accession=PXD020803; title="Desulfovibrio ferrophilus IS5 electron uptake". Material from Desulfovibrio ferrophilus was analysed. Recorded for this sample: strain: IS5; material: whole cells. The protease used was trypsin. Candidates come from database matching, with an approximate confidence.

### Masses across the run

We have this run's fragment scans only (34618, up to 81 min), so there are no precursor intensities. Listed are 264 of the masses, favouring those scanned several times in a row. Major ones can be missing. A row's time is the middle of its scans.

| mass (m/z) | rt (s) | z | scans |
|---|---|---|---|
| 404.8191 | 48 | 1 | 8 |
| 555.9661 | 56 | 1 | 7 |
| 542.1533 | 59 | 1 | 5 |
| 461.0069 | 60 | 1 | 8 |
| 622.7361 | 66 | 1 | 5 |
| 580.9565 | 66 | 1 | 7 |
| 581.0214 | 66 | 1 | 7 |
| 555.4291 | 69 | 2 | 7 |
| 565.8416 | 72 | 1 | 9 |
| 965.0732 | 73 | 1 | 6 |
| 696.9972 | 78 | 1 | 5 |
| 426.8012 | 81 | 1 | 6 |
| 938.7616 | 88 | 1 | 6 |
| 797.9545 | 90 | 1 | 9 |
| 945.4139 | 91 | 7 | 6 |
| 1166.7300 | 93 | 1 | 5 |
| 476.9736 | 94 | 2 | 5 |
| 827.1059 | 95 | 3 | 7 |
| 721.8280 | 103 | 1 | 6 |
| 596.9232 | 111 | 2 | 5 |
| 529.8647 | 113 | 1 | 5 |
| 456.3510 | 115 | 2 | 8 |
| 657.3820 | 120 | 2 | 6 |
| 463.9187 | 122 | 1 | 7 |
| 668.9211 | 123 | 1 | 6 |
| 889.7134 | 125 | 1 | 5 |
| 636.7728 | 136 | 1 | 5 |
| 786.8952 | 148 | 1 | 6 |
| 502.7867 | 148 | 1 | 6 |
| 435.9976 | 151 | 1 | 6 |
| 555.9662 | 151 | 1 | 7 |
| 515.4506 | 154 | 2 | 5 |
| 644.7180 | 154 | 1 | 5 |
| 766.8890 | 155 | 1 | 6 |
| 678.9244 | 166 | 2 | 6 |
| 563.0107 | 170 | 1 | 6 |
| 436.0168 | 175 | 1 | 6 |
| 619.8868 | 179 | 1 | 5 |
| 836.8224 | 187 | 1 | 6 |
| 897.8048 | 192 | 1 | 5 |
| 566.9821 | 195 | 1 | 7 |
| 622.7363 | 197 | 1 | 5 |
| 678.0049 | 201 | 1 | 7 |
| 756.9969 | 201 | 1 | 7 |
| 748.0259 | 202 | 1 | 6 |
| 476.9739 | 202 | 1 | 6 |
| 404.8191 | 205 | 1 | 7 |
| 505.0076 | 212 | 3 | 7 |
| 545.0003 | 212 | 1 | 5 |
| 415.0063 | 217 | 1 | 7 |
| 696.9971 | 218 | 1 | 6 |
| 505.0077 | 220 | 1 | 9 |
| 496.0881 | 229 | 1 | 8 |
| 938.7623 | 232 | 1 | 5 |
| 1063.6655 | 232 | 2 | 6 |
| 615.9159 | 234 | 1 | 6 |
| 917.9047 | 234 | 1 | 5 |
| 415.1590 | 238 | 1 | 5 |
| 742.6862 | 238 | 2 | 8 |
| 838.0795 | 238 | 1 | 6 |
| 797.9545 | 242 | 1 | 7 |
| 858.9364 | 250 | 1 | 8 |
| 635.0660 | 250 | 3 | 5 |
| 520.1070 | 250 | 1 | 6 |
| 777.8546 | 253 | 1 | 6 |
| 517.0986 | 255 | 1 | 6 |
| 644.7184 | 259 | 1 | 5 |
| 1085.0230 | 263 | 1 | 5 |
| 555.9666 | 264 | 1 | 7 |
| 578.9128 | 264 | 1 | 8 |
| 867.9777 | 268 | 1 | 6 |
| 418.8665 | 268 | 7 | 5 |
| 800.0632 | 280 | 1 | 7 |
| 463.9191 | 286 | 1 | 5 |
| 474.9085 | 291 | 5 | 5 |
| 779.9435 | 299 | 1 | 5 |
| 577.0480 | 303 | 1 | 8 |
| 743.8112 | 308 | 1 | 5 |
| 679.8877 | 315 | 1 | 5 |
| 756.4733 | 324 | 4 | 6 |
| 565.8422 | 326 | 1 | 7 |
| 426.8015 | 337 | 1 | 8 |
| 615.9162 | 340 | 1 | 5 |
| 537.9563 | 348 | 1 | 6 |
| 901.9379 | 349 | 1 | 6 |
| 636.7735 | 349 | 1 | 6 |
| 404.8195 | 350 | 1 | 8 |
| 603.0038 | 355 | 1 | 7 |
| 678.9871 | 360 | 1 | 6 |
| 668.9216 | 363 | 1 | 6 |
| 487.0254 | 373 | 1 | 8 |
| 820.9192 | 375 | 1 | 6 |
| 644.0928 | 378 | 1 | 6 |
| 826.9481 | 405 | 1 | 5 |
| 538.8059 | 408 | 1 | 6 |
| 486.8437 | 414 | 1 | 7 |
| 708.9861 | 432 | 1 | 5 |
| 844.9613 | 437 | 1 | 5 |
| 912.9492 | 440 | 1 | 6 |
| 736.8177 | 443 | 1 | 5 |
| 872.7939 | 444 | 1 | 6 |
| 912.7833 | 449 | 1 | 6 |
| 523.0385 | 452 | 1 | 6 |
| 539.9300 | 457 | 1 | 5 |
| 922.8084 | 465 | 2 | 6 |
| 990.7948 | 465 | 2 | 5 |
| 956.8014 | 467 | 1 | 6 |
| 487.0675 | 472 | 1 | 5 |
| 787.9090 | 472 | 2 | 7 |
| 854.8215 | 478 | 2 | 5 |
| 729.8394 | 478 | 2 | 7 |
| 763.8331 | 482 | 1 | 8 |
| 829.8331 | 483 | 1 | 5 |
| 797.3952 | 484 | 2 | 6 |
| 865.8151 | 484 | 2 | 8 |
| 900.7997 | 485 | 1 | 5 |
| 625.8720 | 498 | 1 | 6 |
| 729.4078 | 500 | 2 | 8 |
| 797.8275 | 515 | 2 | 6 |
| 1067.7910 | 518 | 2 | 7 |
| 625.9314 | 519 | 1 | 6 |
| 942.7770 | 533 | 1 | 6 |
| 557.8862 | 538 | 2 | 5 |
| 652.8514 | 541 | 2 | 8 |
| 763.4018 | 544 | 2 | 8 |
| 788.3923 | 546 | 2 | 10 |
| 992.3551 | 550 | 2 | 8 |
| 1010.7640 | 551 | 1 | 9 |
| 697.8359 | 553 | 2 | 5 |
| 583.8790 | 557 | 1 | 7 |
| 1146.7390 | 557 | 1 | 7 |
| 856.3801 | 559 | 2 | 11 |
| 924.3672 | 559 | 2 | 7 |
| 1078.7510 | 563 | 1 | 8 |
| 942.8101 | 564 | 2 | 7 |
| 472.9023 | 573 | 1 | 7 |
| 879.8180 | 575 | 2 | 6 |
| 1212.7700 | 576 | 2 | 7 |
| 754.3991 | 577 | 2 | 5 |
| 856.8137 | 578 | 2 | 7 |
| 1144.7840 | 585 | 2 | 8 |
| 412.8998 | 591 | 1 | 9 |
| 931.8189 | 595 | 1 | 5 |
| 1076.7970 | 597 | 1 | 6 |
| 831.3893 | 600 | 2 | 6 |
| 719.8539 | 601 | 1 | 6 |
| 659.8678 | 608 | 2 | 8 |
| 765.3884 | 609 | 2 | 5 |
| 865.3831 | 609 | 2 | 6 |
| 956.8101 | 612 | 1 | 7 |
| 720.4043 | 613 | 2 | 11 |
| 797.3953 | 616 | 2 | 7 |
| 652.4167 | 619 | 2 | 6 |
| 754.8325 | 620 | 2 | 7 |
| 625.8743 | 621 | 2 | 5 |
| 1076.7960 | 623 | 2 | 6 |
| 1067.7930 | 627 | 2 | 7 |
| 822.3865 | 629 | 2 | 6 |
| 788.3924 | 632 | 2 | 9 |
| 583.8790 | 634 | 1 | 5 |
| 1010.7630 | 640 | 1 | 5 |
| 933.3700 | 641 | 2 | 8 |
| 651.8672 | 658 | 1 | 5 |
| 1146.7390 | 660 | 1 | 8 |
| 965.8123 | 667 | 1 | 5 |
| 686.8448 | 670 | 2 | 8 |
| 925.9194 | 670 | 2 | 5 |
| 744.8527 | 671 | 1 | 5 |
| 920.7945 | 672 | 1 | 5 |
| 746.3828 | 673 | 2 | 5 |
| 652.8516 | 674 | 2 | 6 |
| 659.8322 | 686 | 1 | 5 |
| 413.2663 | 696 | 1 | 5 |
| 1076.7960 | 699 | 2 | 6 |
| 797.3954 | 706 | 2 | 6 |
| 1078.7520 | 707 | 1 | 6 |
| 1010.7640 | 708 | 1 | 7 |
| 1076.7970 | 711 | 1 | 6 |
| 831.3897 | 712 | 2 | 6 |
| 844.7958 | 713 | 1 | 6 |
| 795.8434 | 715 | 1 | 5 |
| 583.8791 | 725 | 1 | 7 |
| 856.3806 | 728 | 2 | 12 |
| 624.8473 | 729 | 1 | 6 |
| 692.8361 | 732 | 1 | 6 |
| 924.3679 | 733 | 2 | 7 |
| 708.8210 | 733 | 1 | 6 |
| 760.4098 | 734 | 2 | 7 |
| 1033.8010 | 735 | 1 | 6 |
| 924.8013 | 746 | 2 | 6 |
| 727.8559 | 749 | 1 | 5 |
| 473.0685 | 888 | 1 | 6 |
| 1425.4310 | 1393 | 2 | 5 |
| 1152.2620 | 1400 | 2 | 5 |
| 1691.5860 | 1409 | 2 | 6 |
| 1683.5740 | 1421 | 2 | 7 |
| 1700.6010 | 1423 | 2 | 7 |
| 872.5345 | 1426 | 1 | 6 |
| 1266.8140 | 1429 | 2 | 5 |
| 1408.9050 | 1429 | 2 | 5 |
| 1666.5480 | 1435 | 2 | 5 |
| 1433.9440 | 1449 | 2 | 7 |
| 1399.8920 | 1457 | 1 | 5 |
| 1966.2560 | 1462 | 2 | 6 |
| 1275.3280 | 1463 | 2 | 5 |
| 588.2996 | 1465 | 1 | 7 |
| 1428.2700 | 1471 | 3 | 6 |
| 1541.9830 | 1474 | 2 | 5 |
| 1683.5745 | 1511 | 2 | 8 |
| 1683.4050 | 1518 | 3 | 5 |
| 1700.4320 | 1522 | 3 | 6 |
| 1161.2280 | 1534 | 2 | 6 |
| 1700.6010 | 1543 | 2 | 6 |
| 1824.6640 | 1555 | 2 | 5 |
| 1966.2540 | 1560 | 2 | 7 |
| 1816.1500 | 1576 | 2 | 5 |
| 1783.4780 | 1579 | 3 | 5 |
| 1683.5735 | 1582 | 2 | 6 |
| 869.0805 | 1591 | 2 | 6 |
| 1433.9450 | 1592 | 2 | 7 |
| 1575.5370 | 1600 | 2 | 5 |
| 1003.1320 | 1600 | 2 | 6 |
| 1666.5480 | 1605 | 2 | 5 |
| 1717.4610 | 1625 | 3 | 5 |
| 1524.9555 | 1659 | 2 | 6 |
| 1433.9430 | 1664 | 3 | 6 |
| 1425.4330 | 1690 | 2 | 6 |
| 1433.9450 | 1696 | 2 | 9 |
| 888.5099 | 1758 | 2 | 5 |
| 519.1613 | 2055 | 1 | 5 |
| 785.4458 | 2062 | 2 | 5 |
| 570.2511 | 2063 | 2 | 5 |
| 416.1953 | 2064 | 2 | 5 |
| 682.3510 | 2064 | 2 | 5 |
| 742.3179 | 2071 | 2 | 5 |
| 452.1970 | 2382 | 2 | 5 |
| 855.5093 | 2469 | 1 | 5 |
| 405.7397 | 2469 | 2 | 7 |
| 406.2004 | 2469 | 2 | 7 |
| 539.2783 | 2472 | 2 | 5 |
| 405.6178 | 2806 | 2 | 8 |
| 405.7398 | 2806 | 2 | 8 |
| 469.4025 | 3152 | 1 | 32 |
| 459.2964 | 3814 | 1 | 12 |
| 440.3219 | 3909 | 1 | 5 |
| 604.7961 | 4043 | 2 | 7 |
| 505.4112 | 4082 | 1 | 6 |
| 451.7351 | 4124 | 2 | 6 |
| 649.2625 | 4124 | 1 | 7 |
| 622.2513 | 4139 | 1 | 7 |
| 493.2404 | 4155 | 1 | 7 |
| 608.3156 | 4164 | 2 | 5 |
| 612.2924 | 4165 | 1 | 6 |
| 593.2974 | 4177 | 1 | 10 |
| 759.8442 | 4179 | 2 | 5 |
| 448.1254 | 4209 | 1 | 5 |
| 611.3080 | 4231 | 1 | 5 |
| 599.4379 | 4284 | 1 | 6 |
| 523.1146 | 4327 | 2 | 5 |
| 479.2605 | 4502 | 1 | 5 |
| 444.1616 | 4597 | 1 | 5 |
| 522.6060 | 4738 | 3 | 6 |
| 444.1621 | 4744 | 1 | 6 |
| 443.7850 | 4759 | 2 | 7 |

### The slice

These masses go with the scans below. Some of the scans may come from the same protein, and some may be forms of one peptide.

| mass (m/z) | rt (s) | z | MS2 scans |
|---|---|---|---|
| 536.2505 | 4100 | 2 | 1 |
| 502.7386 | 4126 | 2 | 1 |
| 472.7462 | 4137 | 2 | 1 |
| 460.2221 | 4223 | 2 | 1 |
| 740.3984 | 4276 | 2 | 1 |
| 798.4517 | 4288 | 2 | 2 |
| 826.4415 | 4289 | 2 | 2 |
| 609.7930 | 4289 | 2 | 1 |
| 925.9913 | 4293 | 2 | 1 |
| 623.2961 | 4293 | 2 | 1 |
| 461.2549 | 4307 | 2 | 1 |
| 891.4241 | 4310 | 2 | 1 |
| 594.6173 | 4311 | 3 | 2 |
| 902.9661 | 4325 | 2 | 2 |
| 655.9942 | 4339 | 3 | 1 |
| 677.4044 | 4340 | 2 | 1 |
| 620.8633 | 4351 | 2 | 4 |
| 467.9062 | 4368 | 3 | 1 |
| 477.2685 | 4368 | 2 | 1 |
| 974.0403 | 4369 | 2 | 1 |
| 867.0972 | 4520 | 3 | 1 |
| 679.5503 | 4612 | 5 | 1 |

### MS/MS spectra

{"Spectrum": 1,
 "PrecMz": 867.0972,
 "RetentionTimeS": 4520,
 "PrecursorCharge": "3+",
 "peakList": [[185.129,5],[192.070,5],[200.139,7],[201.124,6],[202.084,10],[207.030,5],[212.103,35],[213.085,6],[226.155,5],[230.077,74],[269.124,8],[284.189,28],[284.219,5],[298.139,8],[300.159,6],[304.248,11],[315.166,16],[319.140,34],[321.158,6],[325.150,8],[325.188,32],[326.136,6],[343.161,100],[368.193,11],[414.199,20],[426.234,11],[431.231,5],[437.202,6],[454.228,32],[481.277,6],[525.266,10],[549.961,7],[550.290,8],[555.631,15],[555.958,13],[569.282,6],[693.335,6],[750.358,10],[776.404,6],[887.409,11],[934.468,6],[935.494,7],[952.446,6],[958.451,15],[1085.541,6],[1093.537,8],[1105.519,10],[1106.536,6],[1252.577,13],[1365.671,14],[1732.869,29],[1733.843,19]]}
Match: NDIAPNLEPGNVLFFAHGFNIHY
Assignment confidence: near certain
Competing matches: n/a
Peak annotations:
int. IA: 185.129
a(2)+: 202.084
int. PN: 212.103
b(2)+: 230.077
int. PGN: 269.124
a(3)+: 315.166
y(2)+: 319.140
b(3)-H2O+: 325.150
int. PNL: 325.188
b(3)-NH3+: 326.136
b(3)+: 343.161
int. PGNV: 368.193
b(4)+: 414.199
int. PNLE: 454.228
int. PGNVL: 481.277
y(5)+: 693.335
y(6)+: 750.358
y(7)+: 887.409
y(8)+: 958.451
y(19)++: 1093.537
y(9)+: 1105.519
y(10)+: 1252.577
y(11)+: 1365.671
y(15)+: 1732.869

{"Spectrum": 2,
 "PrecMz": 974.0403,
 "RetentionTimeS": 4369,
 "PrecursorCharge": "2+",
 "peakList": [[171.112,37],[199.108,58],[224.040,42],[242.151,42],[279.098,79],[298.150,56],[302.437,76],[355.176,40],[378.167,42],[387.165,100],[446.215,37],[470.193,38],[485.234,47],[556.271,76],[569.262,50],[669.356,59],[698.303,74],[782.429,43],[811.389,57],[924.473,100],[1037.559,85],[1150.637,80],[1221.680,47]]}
Match: AGLPTSAQAILLIEVDGHAA
Assignment confidence: very likely
Competing matches: n/a
Peak annotations:
int. GL: 171.112
int. PT: 199.108
b(3)+: 242.151
y(3)+: 298.150
y(4)+: 355.176
y(5)+: 470.193
int. PTSAQ: 485.234
int. PTSAQA: 556.271
y(6)+: 569.262
y(7)+: 698.303
y(8)+: 811.389
y(9)+: 924.473
y(10)+: 1037.559
y(11)+: 1150.637
y(12)+: 1221.680

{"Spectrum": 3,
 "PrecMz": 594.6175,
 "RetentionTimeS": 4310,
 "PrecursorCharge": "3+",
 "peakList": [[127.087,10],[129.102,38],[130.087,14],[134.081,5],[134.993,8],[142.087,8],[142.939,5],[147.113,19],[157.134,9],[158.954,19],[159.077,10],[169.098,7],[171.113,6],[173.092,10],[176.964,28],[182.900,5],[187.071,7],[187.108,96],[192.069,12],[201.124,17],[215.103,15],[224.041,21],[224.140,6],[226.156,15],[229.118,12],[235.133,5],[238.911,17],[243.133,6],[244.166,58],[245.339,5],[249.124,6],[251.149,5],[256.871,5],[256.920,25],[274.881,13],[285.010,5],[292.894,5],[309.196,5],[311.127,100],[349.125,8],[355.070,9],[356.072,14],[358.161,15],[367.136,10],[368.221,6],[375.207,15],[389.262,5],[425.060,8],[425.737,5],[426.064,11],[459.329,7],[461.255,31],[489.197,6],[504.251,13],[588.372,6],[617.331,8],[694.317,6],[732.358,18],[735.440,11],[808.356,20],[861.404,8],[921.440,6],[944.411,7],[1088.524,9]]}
Match: DVNDHINIEDIEMPK
Assignment confidence: near certain
Competing matches: n/a
Peak annotations:
y(1)-H2O+: 129.102
y(1)-NH3+: 130.087
y(1)+: 147.113
a(2)+: 187.108
b(2)+: 215.103
y(2)-H2O+: 226.156
y(2)+: 244.166
int. IED: 358.161
int. NDH: 367.136
y(3)+: 375.207
y(4)+: 504.251
y(5)+: 617.331
b(6)+: 694.317
y(6)+: 732.358
b(7)+: 808.356
y(7)+: 861.404
b(8)+: 921.440
y(9)+: 1088.524

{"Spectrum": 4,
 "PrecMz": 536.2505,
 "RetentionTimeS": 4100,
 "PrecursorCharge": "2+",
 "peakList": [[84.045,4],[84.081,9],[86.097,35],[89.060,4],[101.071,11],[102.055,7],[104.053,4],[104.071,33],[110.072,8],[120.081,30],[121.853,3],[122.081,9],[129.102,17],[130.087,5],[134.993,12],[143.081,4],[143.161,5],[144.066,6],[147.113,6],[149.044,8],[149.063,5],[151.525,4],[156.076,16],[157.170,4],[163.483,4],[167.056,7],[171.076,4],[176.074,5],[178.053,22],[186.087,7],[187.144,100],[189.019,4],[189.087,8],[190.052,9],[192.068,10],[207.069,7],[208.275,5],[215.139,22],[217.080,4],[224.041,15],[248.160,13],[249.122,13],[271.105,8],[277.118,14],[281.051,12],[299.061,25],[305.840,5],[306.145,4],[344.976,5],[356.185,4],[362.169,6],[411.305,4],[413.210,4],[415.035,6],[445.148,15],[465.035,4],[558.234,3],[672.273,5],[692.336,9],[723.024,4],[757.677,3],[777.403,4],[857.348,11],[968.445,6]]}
Match: TLGQNIC[+71.0371]DH
Assignment confidence: very likely
Competing matches: n/a
Peak annotations:
Q-NH3 immonium: 84.045
L/I immonium: 86.097
Q immonium: 101.071
H immonium: 110.072
y(1)+: 156.076
a(2)+: 187.144
b(2)+: 215.139
y(2)+: 271.105
int. LGQN: 413.210
y(3)+: 445.148
y(4)+: 558.234
y(5)+: 672.273
y(7)+: 857.348

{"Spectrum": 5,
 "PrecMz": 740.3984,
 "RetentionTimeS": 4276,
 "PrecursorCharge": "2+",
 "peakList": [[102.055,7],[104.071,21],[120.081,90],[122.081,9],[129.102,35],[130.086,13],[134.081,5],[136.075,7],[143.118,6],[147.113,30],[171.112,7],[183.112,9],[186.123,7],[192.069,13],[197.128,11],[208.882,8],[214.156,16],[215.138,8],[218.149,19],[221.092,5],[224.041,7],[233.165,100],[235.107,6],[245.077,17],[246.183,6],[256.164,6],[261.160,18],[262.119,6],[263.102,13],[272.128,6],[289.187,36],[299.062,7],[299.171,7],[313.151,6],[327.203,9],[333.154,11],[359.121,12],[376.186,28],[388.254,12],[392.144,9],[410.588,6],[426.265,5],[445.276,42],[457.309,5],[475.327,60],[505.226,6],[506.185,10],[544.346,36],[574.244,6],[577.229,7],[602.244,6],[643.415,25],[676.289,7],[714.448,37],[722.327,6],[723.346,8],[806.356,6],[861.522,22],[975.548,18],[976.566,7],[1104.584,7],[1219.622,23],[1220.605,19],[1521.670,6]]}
Match: IFDENFAVVGVAAK
Assignment confidence: near certain
Competing matches: n/a
Peak annotations:
E immonium: 102.055
F immonium: 120.081
y(1)-H2O+: 129.102
y(1)-NH3+: 130.086
int. AV-CO: 143.118
y(1)+: 147.113
int. AV: 171.112
y(2)+: 218.149
a(2)+: 233.165
int. FD-CO: 235.107
int. DE: 245.077
int. VVG: 256.164
b(2)+: 261.160
int. NF: 262.119
int. FD: 263.102
y(3)+: 289.187
int. GVAA: 299.171
int. AVVG: 327.203
int. NFA: 333.154
int. DEN: 359.121
b(3)+: 376.186
y(4)+: 388.254
int. FDE: 392.144
y(5)+: 445.276
b(4)+: 505.226
int. FDEN: 506.185
y(6)+: 544.346
b(5)-NH3+: 602.244
y(7)+: 643.415
y(8)+: 714.448
y(9)+: 861.522
y(10)+: 975.548
y(11)+: 1104.584
y(12)+: 1219.622

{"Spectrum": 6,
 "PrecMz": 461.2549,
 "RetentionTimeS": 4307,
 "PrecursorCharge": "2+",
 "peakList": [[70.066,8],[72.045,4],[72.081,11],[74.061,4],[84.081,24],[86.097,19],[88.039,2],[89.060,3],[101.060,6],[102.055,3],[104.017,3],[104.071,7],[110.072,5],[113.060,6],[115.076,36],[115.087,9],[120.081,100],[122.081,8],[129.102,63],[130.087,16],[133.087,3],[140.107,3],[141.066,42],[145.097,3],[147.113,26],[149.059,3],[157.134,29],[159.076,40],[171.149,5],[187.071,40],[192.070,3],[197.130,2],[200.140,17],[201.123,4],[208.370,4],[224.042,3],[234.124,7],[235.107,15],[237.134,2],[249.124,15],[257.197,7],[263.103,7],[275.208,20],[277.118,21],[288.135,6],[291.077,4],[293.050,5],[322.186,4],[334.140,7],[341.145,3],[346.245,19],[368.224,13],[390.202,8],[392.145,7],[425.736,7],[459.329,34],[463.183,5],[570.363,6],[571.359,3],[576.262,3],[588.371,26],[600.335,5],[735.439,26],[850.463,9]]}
Match: ADFELAKK
Assignment confidence: near certain
Competing matches: n/a
Peak annotations:
K-NH3 immonium: 84.081
L/I immonium: 86.097
D immonium: 88.039
E immonium: 102.055
F immonium: 120.081
y(1)-H2O+: 129.102
y(1)-NH3+: 130.087
y(1)+: 147.113
a(2)+: 159.076
b(2)+: 187.071
int. AK: 200.140
int. DF-CO: 235.107
int. FE-CO: 249.124
y(2)-H2O+: 257.197
int. DF: 263.103
y(2)+: 275.208
int. FE: 277.118
b(3)+: 334.140
y(3)+: 346.245
y(6)++: 368.224
int. FEL: 390.202
int. DFE: 392.145
y(7)++: 425.736
y(4)+: 459.329
b(4)+: 463.183
y(5)-H2O+: 570.363
b(5)+: 576.262
y(5)+: 588.371
y(6)+: 735.439
y(7)+: 850.463

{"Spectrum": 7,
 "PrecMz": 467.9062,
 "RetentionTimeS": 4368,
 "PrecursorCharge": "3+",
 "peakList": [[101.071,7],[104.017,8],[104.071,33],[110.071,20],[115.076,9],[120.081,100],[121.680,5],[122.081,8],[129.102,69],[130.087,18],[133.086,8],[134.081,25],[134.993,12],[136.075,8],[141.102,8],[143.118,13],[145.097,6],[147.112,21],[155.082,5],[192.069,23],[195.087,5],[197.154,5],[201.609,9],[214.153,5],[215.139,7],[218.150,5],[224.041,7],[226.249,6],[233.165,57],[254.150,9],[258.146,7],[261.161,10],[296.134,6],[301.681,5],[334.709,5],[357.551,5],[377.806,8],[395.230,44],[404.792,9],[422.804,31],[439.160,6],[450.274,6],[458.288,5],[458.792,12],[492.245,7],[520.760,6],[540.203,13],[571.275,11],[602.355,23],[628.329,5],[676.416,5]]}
Match: FITGHEDPTKEK
Assignment confidence: very likely
Competing matches: n/a
Peak annotations:
H immonium: 110.071
F immonium: 120.081
y(1)-H2O+: 129.102
y(1)-NH3+: 130.087
y(1)+: 147.112
a(2)+: 233.165
y(2)-H2O+: 258.146
b(2)+: 261.161
int. TGH: 296.134
y(5)++: 301.681
int. GHED: 439.160
y(8)++: 492.245
y(9)++: 520.760
y(10)++: 571.275
y(5)+: 602.355

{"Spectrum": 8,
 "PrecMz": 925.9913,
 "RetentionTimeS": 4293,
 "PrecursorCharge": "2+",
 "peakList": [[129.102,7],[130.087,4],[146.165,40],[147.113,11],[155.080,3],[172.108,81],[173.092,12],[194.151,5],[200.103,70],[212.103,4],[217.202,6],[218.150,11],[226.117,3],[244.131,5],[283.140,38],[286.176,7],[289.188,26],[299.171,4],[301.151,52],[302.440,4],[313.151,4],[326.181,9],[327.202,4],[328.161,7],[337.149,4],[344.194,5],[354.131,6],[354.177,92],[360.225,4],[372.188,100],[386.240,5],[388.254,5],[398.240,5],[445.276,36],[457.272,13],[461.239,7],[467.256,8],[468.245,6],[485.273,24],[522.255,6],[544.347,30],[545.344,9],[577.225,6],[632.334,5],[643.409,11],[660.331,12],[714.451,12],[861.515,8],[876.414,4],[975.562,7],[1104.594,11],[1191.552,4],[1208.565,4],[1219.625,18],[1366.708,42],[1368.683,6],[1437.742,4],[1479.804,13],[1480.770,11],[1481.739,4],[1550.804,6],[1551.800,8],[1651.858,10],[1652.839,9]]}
Match: GATAIFDENFAVVGVAAKA
Assignment confidence: toss-up
Competing matches: n/a
Peak annotations:
b(3)-H2O+: 212.103
y(2)+: 218.150
b(4)-H2O+: 283.140
y(3)+: 289.188
b(4)+: 301.151
y(4)+: 360.225
y(8)+: 714.451
y(14)+: 1437.742
y(15)+: 1550.804
y(15)+ isotope: 1551.800

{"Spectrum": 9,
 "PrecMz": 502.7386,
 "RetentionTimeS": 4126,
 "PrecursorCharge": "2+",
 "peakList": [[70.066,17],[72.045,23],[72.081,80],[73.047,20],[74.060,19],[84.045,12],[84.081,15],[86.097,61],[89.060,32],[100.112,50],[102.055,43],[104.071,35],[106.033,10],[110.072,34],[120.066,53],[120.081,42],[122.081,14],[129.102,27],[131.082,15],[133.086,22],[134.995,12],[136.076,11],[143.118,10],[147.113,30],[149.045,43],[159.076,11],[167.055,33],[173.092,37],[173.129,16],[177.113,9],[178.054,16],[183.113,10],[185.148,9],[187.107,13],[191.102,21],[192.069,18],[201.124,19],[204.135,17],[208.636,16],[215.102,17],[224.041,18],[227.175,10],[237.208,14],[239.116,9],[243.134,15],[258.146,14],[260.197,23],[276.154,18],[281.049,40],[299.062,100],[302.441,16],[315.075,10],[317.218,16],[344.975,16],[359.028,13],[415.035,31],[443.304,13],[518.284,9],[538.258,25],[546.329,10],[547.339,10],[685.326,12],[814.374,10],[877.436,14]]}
Match: HTVAEFEAT
Assignment confidence: near certain
Competing matches: n/a
Peak annotations:
V immonium: 72.081
T immonium: 74.060
E-H2O immonium: 84.045
y(1)-H2O+: 102.055
H immonium: 110.072
y(1)+: 120.066
F immonium: 120.081
y(2)-H2O+: 173.092
y(2)+: 191.102
b(2)+: 239.116
b(5)+: 538.258
b(6)+: 685.326
b(7)+: 814.374

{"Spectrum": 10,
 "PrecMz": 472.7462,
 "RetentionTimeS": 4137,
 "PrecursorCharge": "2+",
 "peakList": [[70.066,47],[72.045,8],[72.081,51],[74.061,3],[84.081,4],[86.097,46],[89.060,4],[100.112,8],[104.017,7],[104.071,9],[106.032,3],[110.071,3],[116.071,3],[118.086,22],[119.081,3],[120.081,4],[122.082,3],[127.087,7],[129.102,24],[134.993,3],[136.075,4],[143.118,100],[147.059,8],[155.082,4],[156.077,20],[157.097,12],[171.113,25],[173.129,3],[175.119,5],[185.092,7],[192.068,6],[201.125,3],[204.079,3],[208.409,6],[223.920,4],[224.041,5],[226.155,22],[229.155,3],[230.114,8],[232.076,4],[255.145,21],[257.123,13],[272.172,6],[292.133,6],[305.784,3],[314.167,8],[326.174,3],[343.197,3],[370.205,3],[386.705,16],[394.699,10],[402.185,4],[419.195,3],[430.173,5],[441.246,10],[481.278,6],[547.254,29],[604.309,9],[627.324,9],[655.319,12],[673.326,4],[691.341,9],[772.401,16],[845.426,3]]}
Match: VGPSYALTH
Assignment confidence: near certain
Competing matches: n/a
Peak annotations:
P immonium: 70.066
V immonium: 72.081
T immonium: 74.061
L/I immonium: 86.097
H immonium: 110.071
int. GP-CO: 127.087
a(2)+: 129.102
Y immonium: 136.075
int. GP: 155.082
y(1)+: 156.077
b(2)+: 157.097
int. PS: 185.092
a(3)+: 226.155
y(2)+: 257.123
y(3)+: 370.205
y(7)++: 394.699
int. PSYA: 419.195
y(4)+: 441.246
y(5)+: 604.309
y(6)-H2O+: 673.326
y(6)+: 691.341
y(8)+: 845.426

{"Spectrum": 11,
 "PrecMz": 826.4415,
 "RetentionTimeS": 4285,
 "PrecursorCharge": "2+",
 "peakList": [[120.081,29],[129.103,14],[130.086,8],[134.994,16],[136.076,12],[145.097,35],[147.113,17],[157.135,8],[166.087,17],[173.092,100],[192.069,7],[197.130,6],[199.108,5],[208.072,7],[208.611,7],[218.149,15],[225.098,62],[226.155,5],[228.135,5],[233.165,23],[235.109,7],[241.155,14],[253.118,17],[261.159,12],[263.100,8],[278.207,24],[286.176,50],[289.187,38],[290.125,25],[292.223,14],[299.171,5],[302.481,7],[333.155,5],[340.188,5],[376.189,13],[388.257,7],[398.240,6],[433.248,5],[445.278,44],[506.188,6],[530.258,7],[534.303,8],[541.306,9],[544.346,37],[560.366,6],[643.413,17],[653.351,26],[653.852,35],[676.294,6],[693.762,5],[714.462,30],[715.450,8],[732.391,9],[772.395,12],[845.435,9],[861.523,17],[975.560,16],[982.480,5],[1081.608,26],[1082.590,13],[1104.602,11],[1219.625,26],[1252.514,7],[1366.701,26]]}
Against scan 5, the neutral mass is about 172.09 Da heavier. Recurring here: scan 5's y(4)+, y(5)+, y(6)+, y(7)+, y(9)+, y(10)+, y(11)+ and y(12)+. Shifted by that mass: scan 5's b(2)+ to 433.248 (b(4)+ here).
Match: TAIFDENFAVVGVAAK
Assignment confidence: near certain
Competing matches: n/a
Peak annotations:
F immonium: 120.081
y(1)-H2O+: 129.103
y(1)-NH3+: 130.086
a(2)+: 145.097
y(1)+: 147.113
b(2)+: 173.092
y(2)+: 218.149
int. GVA: 228.135
int. IF-CO: 233.165
int. FD-CO: 235.109
int. IF: 261.159
int. FD: 263.100
b(3)+: 286.176
y(3)+: 289.187
int. GVAA: 299.171
int. NFA: 333.155
int. IFD: 376.189
y(4)+: 388.257
b(4)+: 433.248
y(5)+: 445.278
int. FDEN: 506.188
b(5)-H2O+: 530.258
y(6)+: 544.346
y(7)+: 643.413
y(9)+: 861.523
y(10)+: 975.560
y(11)+: 1104.602
y(12)+: 1219.625
y(13)+: 1366.701

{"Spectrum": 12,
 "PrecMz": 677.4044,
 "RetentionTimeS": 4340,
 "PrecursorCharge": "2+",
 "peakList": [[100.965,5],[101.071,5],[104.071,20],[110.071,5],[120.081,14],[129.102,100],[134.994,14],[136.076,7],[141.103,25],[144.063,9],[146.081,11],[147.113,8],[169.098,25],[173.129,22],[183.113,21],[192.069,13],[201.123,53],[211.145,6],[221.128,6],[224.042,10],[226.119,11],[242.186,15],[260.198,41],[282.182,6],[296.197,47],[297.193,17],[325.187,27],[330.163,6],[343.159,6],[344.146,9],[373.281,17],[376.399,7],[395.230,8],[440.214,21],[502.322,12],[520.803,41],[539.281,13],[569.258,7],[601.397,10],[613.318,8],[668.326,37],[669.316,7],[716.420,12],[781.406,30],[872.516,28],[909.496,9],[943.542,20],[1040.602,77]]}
Match: LSLPAGVDVEIKL
Assignment confidence: near certain
Competing matches: n/a
Peak annotations:
int. PA-CO: 141.103
int. PA: 169.098
a(2)+: 173.129
b(2)-H2O+: 183.113
b(2)+: 201.123
int. LP: 211.145
int. PAG: 226.119
y(2)-H2O+: 242.186
y(2)+: 260.198
int. LPA: 282.182
b(3)-H2O+: 296.197
int. PAGV: 325.187
int. AGVD: 343.159
int. DVE: 344.146
y(3)+: 373.281
int. PAGVD: 440.214
y(4)+: 502.322
y(10)++: 520.803
int. PAGVDV: 539.281
y(5)+: 601.397
y(6)+: 716.420
y(8)+: 872.516
y(9)+: 943.542
y(10)+: 1040.602

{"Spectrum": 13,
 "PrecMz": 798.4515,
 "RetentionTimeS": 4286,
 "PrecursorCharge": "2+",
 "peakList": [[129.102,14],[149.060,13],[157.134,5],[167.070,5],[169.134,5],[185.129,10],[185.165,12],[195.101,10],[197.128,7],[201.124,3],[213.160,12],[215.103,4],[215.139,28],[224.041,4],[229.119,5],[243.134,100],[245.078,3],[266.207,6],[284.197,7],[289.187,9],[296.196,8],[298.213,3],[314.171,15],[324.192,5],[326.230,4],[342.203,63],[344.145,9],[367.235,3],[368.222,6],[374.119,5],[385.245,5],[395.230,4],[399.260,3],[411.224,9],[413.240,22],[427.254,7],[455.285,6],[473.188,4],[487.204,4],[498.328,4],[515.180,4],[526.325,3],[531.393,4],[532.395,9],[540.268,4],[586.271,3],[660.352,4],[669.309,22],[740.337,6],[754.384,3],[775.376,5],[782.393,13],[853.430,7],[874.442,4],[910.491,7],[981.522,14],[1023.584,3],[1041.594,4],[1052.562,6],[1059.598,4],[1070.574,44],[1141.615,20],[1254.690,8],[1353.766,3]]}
Match: LEVIAPVVDEEIKAA
Assignment confidence: near certain
Competing matches: n/a
Peak annotations:
int. IA-CO: 157.134
int. PV-CO: 169.134
int. IA: 185.129
int. VI-CO: 185.165
int. PV: 197.128
int. EV-CO: 201.124
int. VI: 213.160
int. VD: 215.103
a(2)+: 215.139
int. EV: 229.119
b(2)+: 243.134
int. DE: 245.078
int. VIA: 284.197
y(3)+: 289.187
int. PVV: 296.196
int. VVD: 314.171
b(3)-H2O+: 324.192
b(3)+: 342.203
int. VDE: 344.145
int. APVV: 367.235
int. DEE: 374.119
y(4)-NH3+: 385.245
int. PVVD: 411.224
int. EVIA: 413.240
b(4)+: 455.285
int. VDEE: 473.188
int. DEEI: 487.204
a(5)+: 498.328
b(5)+: 526.325
int. PVVDE: 540.268
y(6)+: 660.352
int. PVVDEE: 669.309
y(7)+: 775.376
y(8)+: 874.442
y(10)-H2O+: 1052.562
y(10)+: 1070.574
y(11)+: 1141.615
y(12)+: 1254.690
y(13)+: 1353.766

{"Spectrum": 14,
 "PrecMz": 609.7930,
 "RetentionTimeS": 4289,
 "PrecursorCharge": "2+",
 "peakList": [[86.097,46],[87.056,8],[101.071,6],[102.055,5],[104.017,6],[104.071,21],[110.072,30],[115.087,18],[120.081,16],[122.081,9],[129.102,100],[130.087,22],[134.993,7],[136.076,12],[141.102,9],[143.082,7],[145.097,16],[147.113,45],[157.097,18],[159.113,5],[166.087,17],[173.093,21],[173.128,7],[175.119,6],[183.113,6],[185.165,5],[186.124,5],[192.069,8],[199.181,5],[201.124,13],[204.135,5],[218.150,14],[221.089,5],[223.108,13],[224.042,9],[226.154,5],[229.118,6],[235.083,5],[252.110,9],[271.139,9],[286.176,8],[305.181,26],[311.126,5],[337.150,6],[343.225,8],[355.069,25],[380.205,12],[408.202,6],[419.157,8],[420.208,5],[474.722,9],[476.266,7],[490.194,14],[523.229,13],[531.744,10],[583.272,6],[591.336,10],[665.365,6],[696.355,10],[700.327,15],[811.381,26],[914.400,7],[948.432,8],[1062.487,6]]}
Match: GVNHDLYDSAK
Assignment confidence: near certain
Competing matches: n/a
Peak annotations:
L/I immonium: 86.097
N immonium: 87.056
H immonium: 110.072
a(2)+: 129.102
y(1)-NH3+: 130.087
Y immonium: 136.076
y(1)+: 147.113
b(2)+: 157.097
y(2)-NH3+: 201.124
y(2)+: 218.150
int. DL: 229.118
int. NH: 252.110
b(3)+: 271.139
y(3)+: 305.181
a(4)+: 380.205
b(4)+: 408.202
y(4)+: 420.208
y(8)++: 474.722
b(5)+: 523.229
y(9)++: 531.744
y(5)+: 583.272
y(6)+: 696.355
y(7)+: 811.381
b(8)+: 914.400
y(8)+: 948.432
y(9)+: 1062.487

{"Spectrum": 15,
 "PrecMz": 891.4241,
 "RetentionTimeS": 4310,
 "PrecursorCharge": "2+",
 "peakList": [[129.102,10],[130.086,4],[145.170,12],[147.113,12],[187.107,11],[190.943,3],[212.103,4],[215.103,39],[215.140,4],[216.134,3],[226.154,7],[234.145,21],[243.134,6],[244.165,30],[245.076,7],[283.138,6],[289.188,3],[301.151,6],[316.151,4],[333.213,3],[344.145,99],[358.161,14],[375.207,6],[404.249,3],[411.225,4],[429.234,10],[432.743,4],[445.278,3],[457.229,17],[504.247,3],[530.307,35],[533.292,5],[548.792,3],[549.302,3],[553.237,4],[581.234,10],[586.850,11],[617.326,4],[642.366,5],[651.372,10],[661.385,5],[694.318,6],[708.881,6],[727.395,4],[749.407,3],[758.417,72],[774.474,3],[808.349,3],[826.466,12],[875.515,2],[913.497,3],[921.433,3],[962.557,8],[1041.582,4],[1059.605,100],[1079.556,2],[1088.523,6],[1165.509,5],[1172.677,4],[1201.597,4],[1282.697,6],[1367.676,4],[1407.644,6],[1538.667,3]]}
The same neutral mass as scan 3, in a different charge state and at about the same time. Recurring here: that scan's b(7)+, b(8)+, y(1)+, y(2)+, y(3)+, y(4)+, y(5)+ and y(9)+.
Match: DVNDHINIEDIEMPK
Assignment confidence: near certain
Competing matches: n/a
Peak annotations:
y(1)-H2O+: 129.102
y(1)-NH3+: 130.086
y(1)+: 147.113
a(2)+: 187.107
b(2)+: 215.103
y(2)-H2O+: 226.154
y(2)+: 244.165
a(3)+: 301.151
int. IED: 358.161
y(3)+: 375.207
y(4)+: 504.247
a(5)+: 553.237
b(5)+: 581.234
y(5)+: 617.326
b(6)+: 694.318
b(7)+: 808.349
b(8)+: 921.433
y(9)+: 1088.523
b(10)+: 1165.509
y(10)+: 1201.597
b(12)+: 1407.644
b(13)+: 1538.667

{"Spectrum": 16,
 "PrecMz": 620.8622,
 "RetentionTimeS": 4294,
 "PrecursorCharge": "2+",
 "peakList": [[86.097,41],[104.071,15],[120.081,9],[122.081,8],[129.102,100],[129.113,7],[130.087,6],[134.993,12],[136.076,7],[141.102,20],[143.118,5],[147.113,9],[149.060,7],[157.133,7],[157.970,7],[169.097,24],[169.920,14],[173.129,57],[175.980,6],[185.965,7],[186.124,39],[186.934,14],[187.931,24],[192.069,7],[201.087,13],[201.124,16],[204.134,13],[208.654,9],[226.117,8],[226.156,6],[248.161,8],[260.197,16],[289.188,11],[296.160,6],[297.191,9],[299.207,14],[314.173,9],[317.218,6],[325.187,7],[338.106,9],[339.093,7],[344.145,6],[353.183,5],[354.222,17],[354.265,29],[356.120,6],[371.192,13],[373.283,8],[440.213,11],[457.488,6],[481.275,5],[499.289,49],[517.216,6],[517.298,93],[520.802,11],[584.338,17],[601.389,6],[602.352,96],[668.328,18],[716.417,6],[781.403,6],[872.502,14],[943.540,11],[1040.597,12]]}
Compared with scan 12, the neutral mass is about 113.08 Da lighter. Shared peaks include that scan's y(2)+, y(3)+, y(5)+, y(6)+, y(8)+, y(9)+, y(10)+ and y(10)++.
Match: SLPAGVDVEIKL
Assignment confidence: very likely
Competing matches: n/a
Peak annotations:
L/I immonium: 86.097
a(2)+: 173.129
b(2)+: 201.124
y(2)+: 260.197
y(3)+: 373.283
y(10)++: 520.802
y(5)+: 601.389
y(6)+: 716.417
y(8)+: 872.502
y(9)+: 943.540
y(10)+: 1040.597

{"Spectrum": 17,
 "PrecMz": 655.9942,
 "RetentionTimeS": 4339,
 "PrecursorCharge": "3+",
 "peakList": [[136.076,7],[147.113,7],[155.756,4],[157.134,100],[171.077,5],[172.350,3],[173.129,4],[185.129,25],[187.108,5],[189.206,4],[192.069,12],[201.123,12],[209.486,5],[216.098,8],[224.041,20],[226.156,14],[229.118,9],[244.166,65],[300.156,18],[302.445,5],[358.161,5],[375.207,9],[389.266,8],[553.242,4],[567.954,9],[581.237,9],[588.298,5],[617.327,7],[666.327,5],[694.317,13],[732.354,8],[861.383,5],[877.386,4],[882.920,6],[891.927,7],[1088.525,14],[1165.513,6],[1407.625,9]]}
Compared with scan 15, this peptide measures about 184.13 Da heavier. Recurring here: that scan's y(1)+, y(2)+, y(3)+, y(5)+ and y(9)+.
Match: ALDVNDHINIEDIEMPK
Assignment confidence: near certain
Competing matches: n/a
Peak annotations:
y(1)+: 147.113
a(2)+: 157.134
b(2)+: 185.129
int. LD-CO: 201.123
y(2)-H2O+: 226.156
int. LD: 229.118
y(2)+: 244.166
b(3)+: 300.156
int. IED: 358.161
y(3)+: 375.207
y(5)+: 617.327
b(12)-H2O++: 666.327
y(6)+: 732.354
y(15)-NH3++: 882.920
y(9)+: 1088.525

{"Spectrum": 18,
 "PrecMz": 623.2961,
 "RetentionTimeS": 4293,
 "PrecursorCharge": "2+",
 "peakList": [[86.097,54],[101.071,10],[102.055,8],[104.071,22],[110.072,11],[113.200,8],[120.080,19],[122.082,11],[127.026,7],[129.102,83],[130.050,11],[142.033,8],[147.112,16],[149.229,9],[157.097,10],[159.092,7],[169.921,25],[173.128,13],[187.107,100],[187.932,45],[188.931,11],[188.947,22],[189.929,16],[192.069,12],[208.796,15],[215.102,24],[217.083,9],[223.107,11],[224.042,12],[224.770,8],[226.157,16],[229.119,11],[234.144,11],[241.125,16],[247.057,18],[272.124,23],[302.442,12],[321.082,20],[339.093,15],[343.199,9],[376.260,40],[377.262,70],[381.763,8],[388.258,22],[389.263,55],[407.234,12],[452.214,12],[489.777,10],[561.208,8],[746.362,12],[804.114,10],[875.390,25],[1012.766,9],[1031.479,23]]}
Match: DVGVEFFSMSK
Assignment confidence: near certain
Competing matches: n/a
Peak annotations:
E immonium: 102.055
F immonium: 120.080
y(1)-H2O+: 129.102
y(1)+: 147.112
a(2)+: 187.107
b(2)+: 215.102
y(2)+: 234.144
b(3)+: 272.124
y(4)+: 452.214
y(6)+: 746.362
y(7)+: 875.390
y(9)+: 1031.479

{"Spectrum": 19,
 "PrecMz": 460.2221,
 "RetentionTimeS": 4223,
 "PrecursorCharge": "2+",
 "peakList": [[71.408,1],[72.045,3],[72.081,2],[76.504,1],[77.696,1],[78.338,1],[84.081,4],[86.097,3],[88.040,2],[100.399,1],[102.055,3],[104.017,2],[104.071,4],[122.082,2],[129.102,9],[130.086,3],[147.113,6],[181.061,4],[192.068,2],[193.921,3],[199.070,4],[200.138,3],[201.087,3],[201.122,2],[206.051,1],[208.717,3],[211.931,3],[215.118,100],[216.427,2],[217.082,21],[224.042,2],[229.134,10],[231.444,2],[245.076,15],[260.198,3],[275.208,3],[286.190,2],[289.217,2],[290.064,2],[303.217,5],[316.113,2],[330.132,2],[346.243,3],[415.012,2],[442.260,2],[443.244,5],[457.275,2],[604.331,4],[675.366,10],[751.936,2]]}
Match: DEAEEAKK
Assignment confidence: near certain
Competing matches: n/a
Peak annotations:
K-NH3 immonium: 84.081
a(1)+: 88.040
E immonium: 102.055
y(1)-H2O+: 129.102
y(1)-NH3+: 130.086
y(1)+: 147.113
a(2)+: 217.082
b(2)+: 245.076
y(2)+: 275.208
b(3)+: 316.113
int. EAE: 330.132
y(3)+: 346.243
y(4)-H2O+: 457.275
y(5)+: 604.331
y(6)+: 675.366

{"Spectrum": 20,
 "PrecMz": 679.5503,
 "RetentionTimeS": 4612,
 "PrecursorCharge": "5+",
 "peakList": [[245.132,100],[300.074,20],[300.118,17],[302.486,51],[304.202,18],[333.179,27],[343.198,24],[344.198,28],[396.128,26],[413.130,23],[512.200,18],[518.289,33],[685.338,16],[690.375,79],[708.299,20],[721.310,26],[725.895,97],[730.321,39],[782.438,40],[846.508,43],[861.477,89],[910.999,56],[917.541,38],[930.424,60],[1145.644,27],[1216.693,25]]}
Match: MLVFGHMNPDTDTIVSAIAYADLASKLGKDAK as its M+1 isotope
Assignment confidence: near certain
Competing matches: n/a
Peak annotations:
b(2)+: 245.132
y(3)+: 333.179
int. SAIA: 343.198
b(3)+: 344.198
y(5)+: 518.289
b(6)+: 685.338
y(13)++: 690.375
b(13)-H2O++: 721.310
y(14)++: 725.895
b(13)++: 730.321
y(15)++: 782.438
y(8)+: 846.508
y(17)++: 861.477
y(18)++: 910.999
y(9)+: 917.541
b(8)+: 930.424
y(11)+: 1145.644
y(12)+: 1216.693

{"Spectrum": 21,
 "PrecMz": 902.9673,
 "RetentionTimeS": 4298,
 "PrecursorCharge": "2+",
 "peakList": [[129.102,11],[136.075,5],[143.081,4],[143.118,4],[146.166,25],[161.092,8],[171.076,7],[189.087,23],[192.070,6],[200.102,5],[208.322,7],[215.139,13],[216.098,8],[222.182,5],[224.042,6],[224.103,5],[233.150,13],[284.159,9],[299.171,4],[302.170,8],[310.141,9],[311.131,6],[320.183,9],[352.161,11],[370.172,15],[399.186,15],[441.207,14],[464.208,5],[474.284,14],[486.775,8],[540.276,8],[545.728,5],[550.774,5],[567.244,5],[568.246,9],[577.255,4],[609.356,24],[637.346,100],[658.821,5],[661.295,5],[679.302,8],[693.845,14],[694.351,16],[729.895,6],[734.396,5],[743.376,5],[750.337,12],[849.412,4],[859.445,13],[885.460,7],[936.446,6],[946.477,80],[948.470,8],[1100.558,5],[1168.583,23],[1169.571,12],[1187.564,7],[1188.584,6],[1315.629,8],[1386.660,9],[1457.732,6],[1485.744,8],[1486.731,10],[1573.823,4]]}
Match: RGLFYPPDPGSQAVSTL
Assignment confidence: near certain
Competing matches: n/a
Peak annotations:
Y immonium: 136.075
int. ST-CO: 161.092
int. ST-H2O: 171.076
int. ST: 189.087
int. QA: 200.102
y(2)-H2O+: 215.139
int. SQ: 216.098
y(2)+: 233.150
int. QAV: 299.171
y(3)-H2O+: 302.170
int. PPD: 310.141
y(3)+: 320.183
int. PGSQ: 370.172
int. PGSQA: 441.207
b(4)+: 474.284
int. PGSQAV: 540.276
b(10)++: 550.774
b(5)+: 637.346
b(13)++: 693.845
b(13)++ isotope: 694.351
b(6)+: 734.396
b(14)++: 743.376
y(9)+: 859.445
b(8)+: 946.477
b(10)+: 1100.558
y(12)+: 1168.583
b(11)-H2O+: 1169.571
b(11)+: 1187.564
b(12)+: 1315.629
b(13)+: 1386.660
b(14)+: 1485.744

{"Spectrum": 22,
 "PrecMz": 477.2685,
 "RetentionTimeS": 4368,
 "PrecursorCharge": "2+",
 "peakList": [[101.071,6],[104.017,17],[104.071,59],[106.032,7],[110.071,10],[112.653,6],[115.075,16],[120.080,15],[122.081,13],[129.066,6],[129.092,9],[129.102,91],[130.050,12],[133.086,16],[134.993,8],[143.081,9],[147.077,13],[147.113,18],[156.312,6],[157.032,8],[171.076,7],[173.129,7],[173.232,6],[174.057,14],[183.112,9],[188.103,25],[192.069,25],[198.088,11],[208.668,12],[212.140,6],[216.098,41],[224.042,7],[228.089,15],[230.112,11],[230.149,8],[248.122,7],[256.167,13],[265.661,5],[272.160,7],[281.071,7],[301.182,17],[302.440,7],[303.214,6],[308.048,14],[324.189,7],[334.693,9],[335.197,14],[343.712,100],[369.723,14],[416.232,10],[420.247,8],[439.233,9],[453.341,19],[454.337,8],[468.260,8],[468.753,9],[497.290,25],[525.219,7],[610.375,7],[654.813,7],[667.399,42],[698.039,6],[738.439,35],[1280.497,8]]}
Match: NTAGLGHRK
Assignment confidence: near certain
Competing matches: n/a
Peak annotations:
H immonium: 110.071
y(1)-H2O+: 129.102
y(1)+: 147.113
a(2)+: 188.103
b(2)-H2O+: 198.088
b(2)+: 216.098
int. TAG: 230.112
y(2)+: 303.214
y(7)++: 369.723
y(8)++: 420.247
b(5)-H2O+: 439.233
p-H2O++: 468.260
p-NH3++: 468.753
y(4)+: 497.290
y(5)+: 610.375
y(6)+: 667.399
y(7)+: 738.439

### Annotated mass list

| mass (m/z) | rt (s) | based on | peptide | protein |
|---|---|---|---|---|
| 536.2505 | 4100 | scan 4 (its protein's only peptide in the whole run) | TLGQNIC[+71.0371]DH | Iron-sulfur cluster carrier protein (A0A2Z6AVY6) (rests on one peptide) |
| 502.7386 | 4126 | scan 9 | HTVAEFEAT | Periplasmic [NiFe] hydrogenase large subunit (A0A2Z6AXE0) |
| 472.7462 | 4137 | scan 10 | VGPSYALTH | Family 5 extracellular solute-binding protein (A0A2Z6B0T5) |
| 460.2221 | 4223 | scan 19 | DEAEEAKK | rplL |
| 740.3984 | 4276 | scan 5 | IFDENFAVVGVAAK | rplY |
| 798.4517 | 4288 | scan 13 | LEVIAPVVDEEIKAA | pnp |
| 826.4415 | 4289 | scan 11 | TAIFDENFAVVGVAAK | rplY |
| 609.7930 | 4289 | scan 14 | GVNHDLYDSAK | gapA |
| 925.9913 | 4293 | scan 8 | GATAIFDENFAVVGVAAKA (only a guess) | rplY, if the peptide is right |
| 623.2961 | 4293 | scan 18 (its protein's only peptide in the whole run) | DVGVEFFSMSK | Aminotransferase (A0A2Z6AUD0) (rests on one peptide) |
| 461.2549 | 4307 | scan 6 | ADFELAKK | Family 3 extracellular solute-binding protein (A0A2Z6AWF3) |
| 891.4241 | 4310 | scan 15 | DVNDHINIEDIEMPK | rplY |
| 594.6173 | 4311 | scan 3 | DVNDHINIEDIEMPK | rplY |
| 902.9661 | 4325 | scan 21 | RGLFYPPDPGSQAVSTL | Glycolate oxidase, subunit GlcD (A0A2Z6B3D4) |
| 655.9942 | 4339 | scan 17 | ALDVNDHINIEDIEMPK | rplY |
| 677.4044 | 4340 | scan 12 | LSLPAGVDVEIKL | rpsJ |
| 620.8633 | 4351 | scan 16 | SLPAGVDVEIKL | rpsJ |
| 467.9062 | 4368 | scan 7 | FITGHEDPTKEK | uroporphyrinogen-III C-methyltransferase (A0A2Z6B2R7) |
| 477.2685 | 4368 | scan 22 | NTAGLGHRK | Periplasmic [NiFe] hydrogenase large subunit (A0A2Z6AXE0) |
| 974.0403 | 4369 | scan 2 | AGLPTSAQAILLIEVDGHAA | Glycolate oxidase, subunit GlcD (A0A2Z6B3D4) |
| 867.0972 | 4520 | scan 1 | NDIAPNLEPGNVLFFAHGFNIHY | ilvC |
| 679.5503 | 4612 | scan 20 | MLVFGHMNPDTDTIVSAIAYADLASKLGKDAK as its M+1 isotope | inorganic diphosphatase (A0A2Z6AWI6) |

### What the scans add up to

- Scans 2 and 21: 2 peptides of Glycolate oxidase, subunit GlcD (DFE_3291, A0A2Z6B3D4). These scans cover residues 125-141 and 267-286 of its 460 residues.
- Scans 3, 5, 11, 15 and 17: 4 peptides of Large ribosomal subunit protein bL25 (rplY, A0A2Z6AW43). These scans cover residues 149-165 and 168-183 of its 205 residues. Scan 8 may belong here too.
- Scans 9 and 22: 2 peptides of Periplasmic [NiFe] hydrogenase large subunit (DFE_1090, A0A2Z6AXE0). These scans cover residues 153-170 of its 572 residues.
- Scans 12 and 16: 2 peptides of Small ribosomal subunit protein uS10 (rpsJ, A0A2Z6AVA2). These scans cover residues 93-105 of its 105 residues.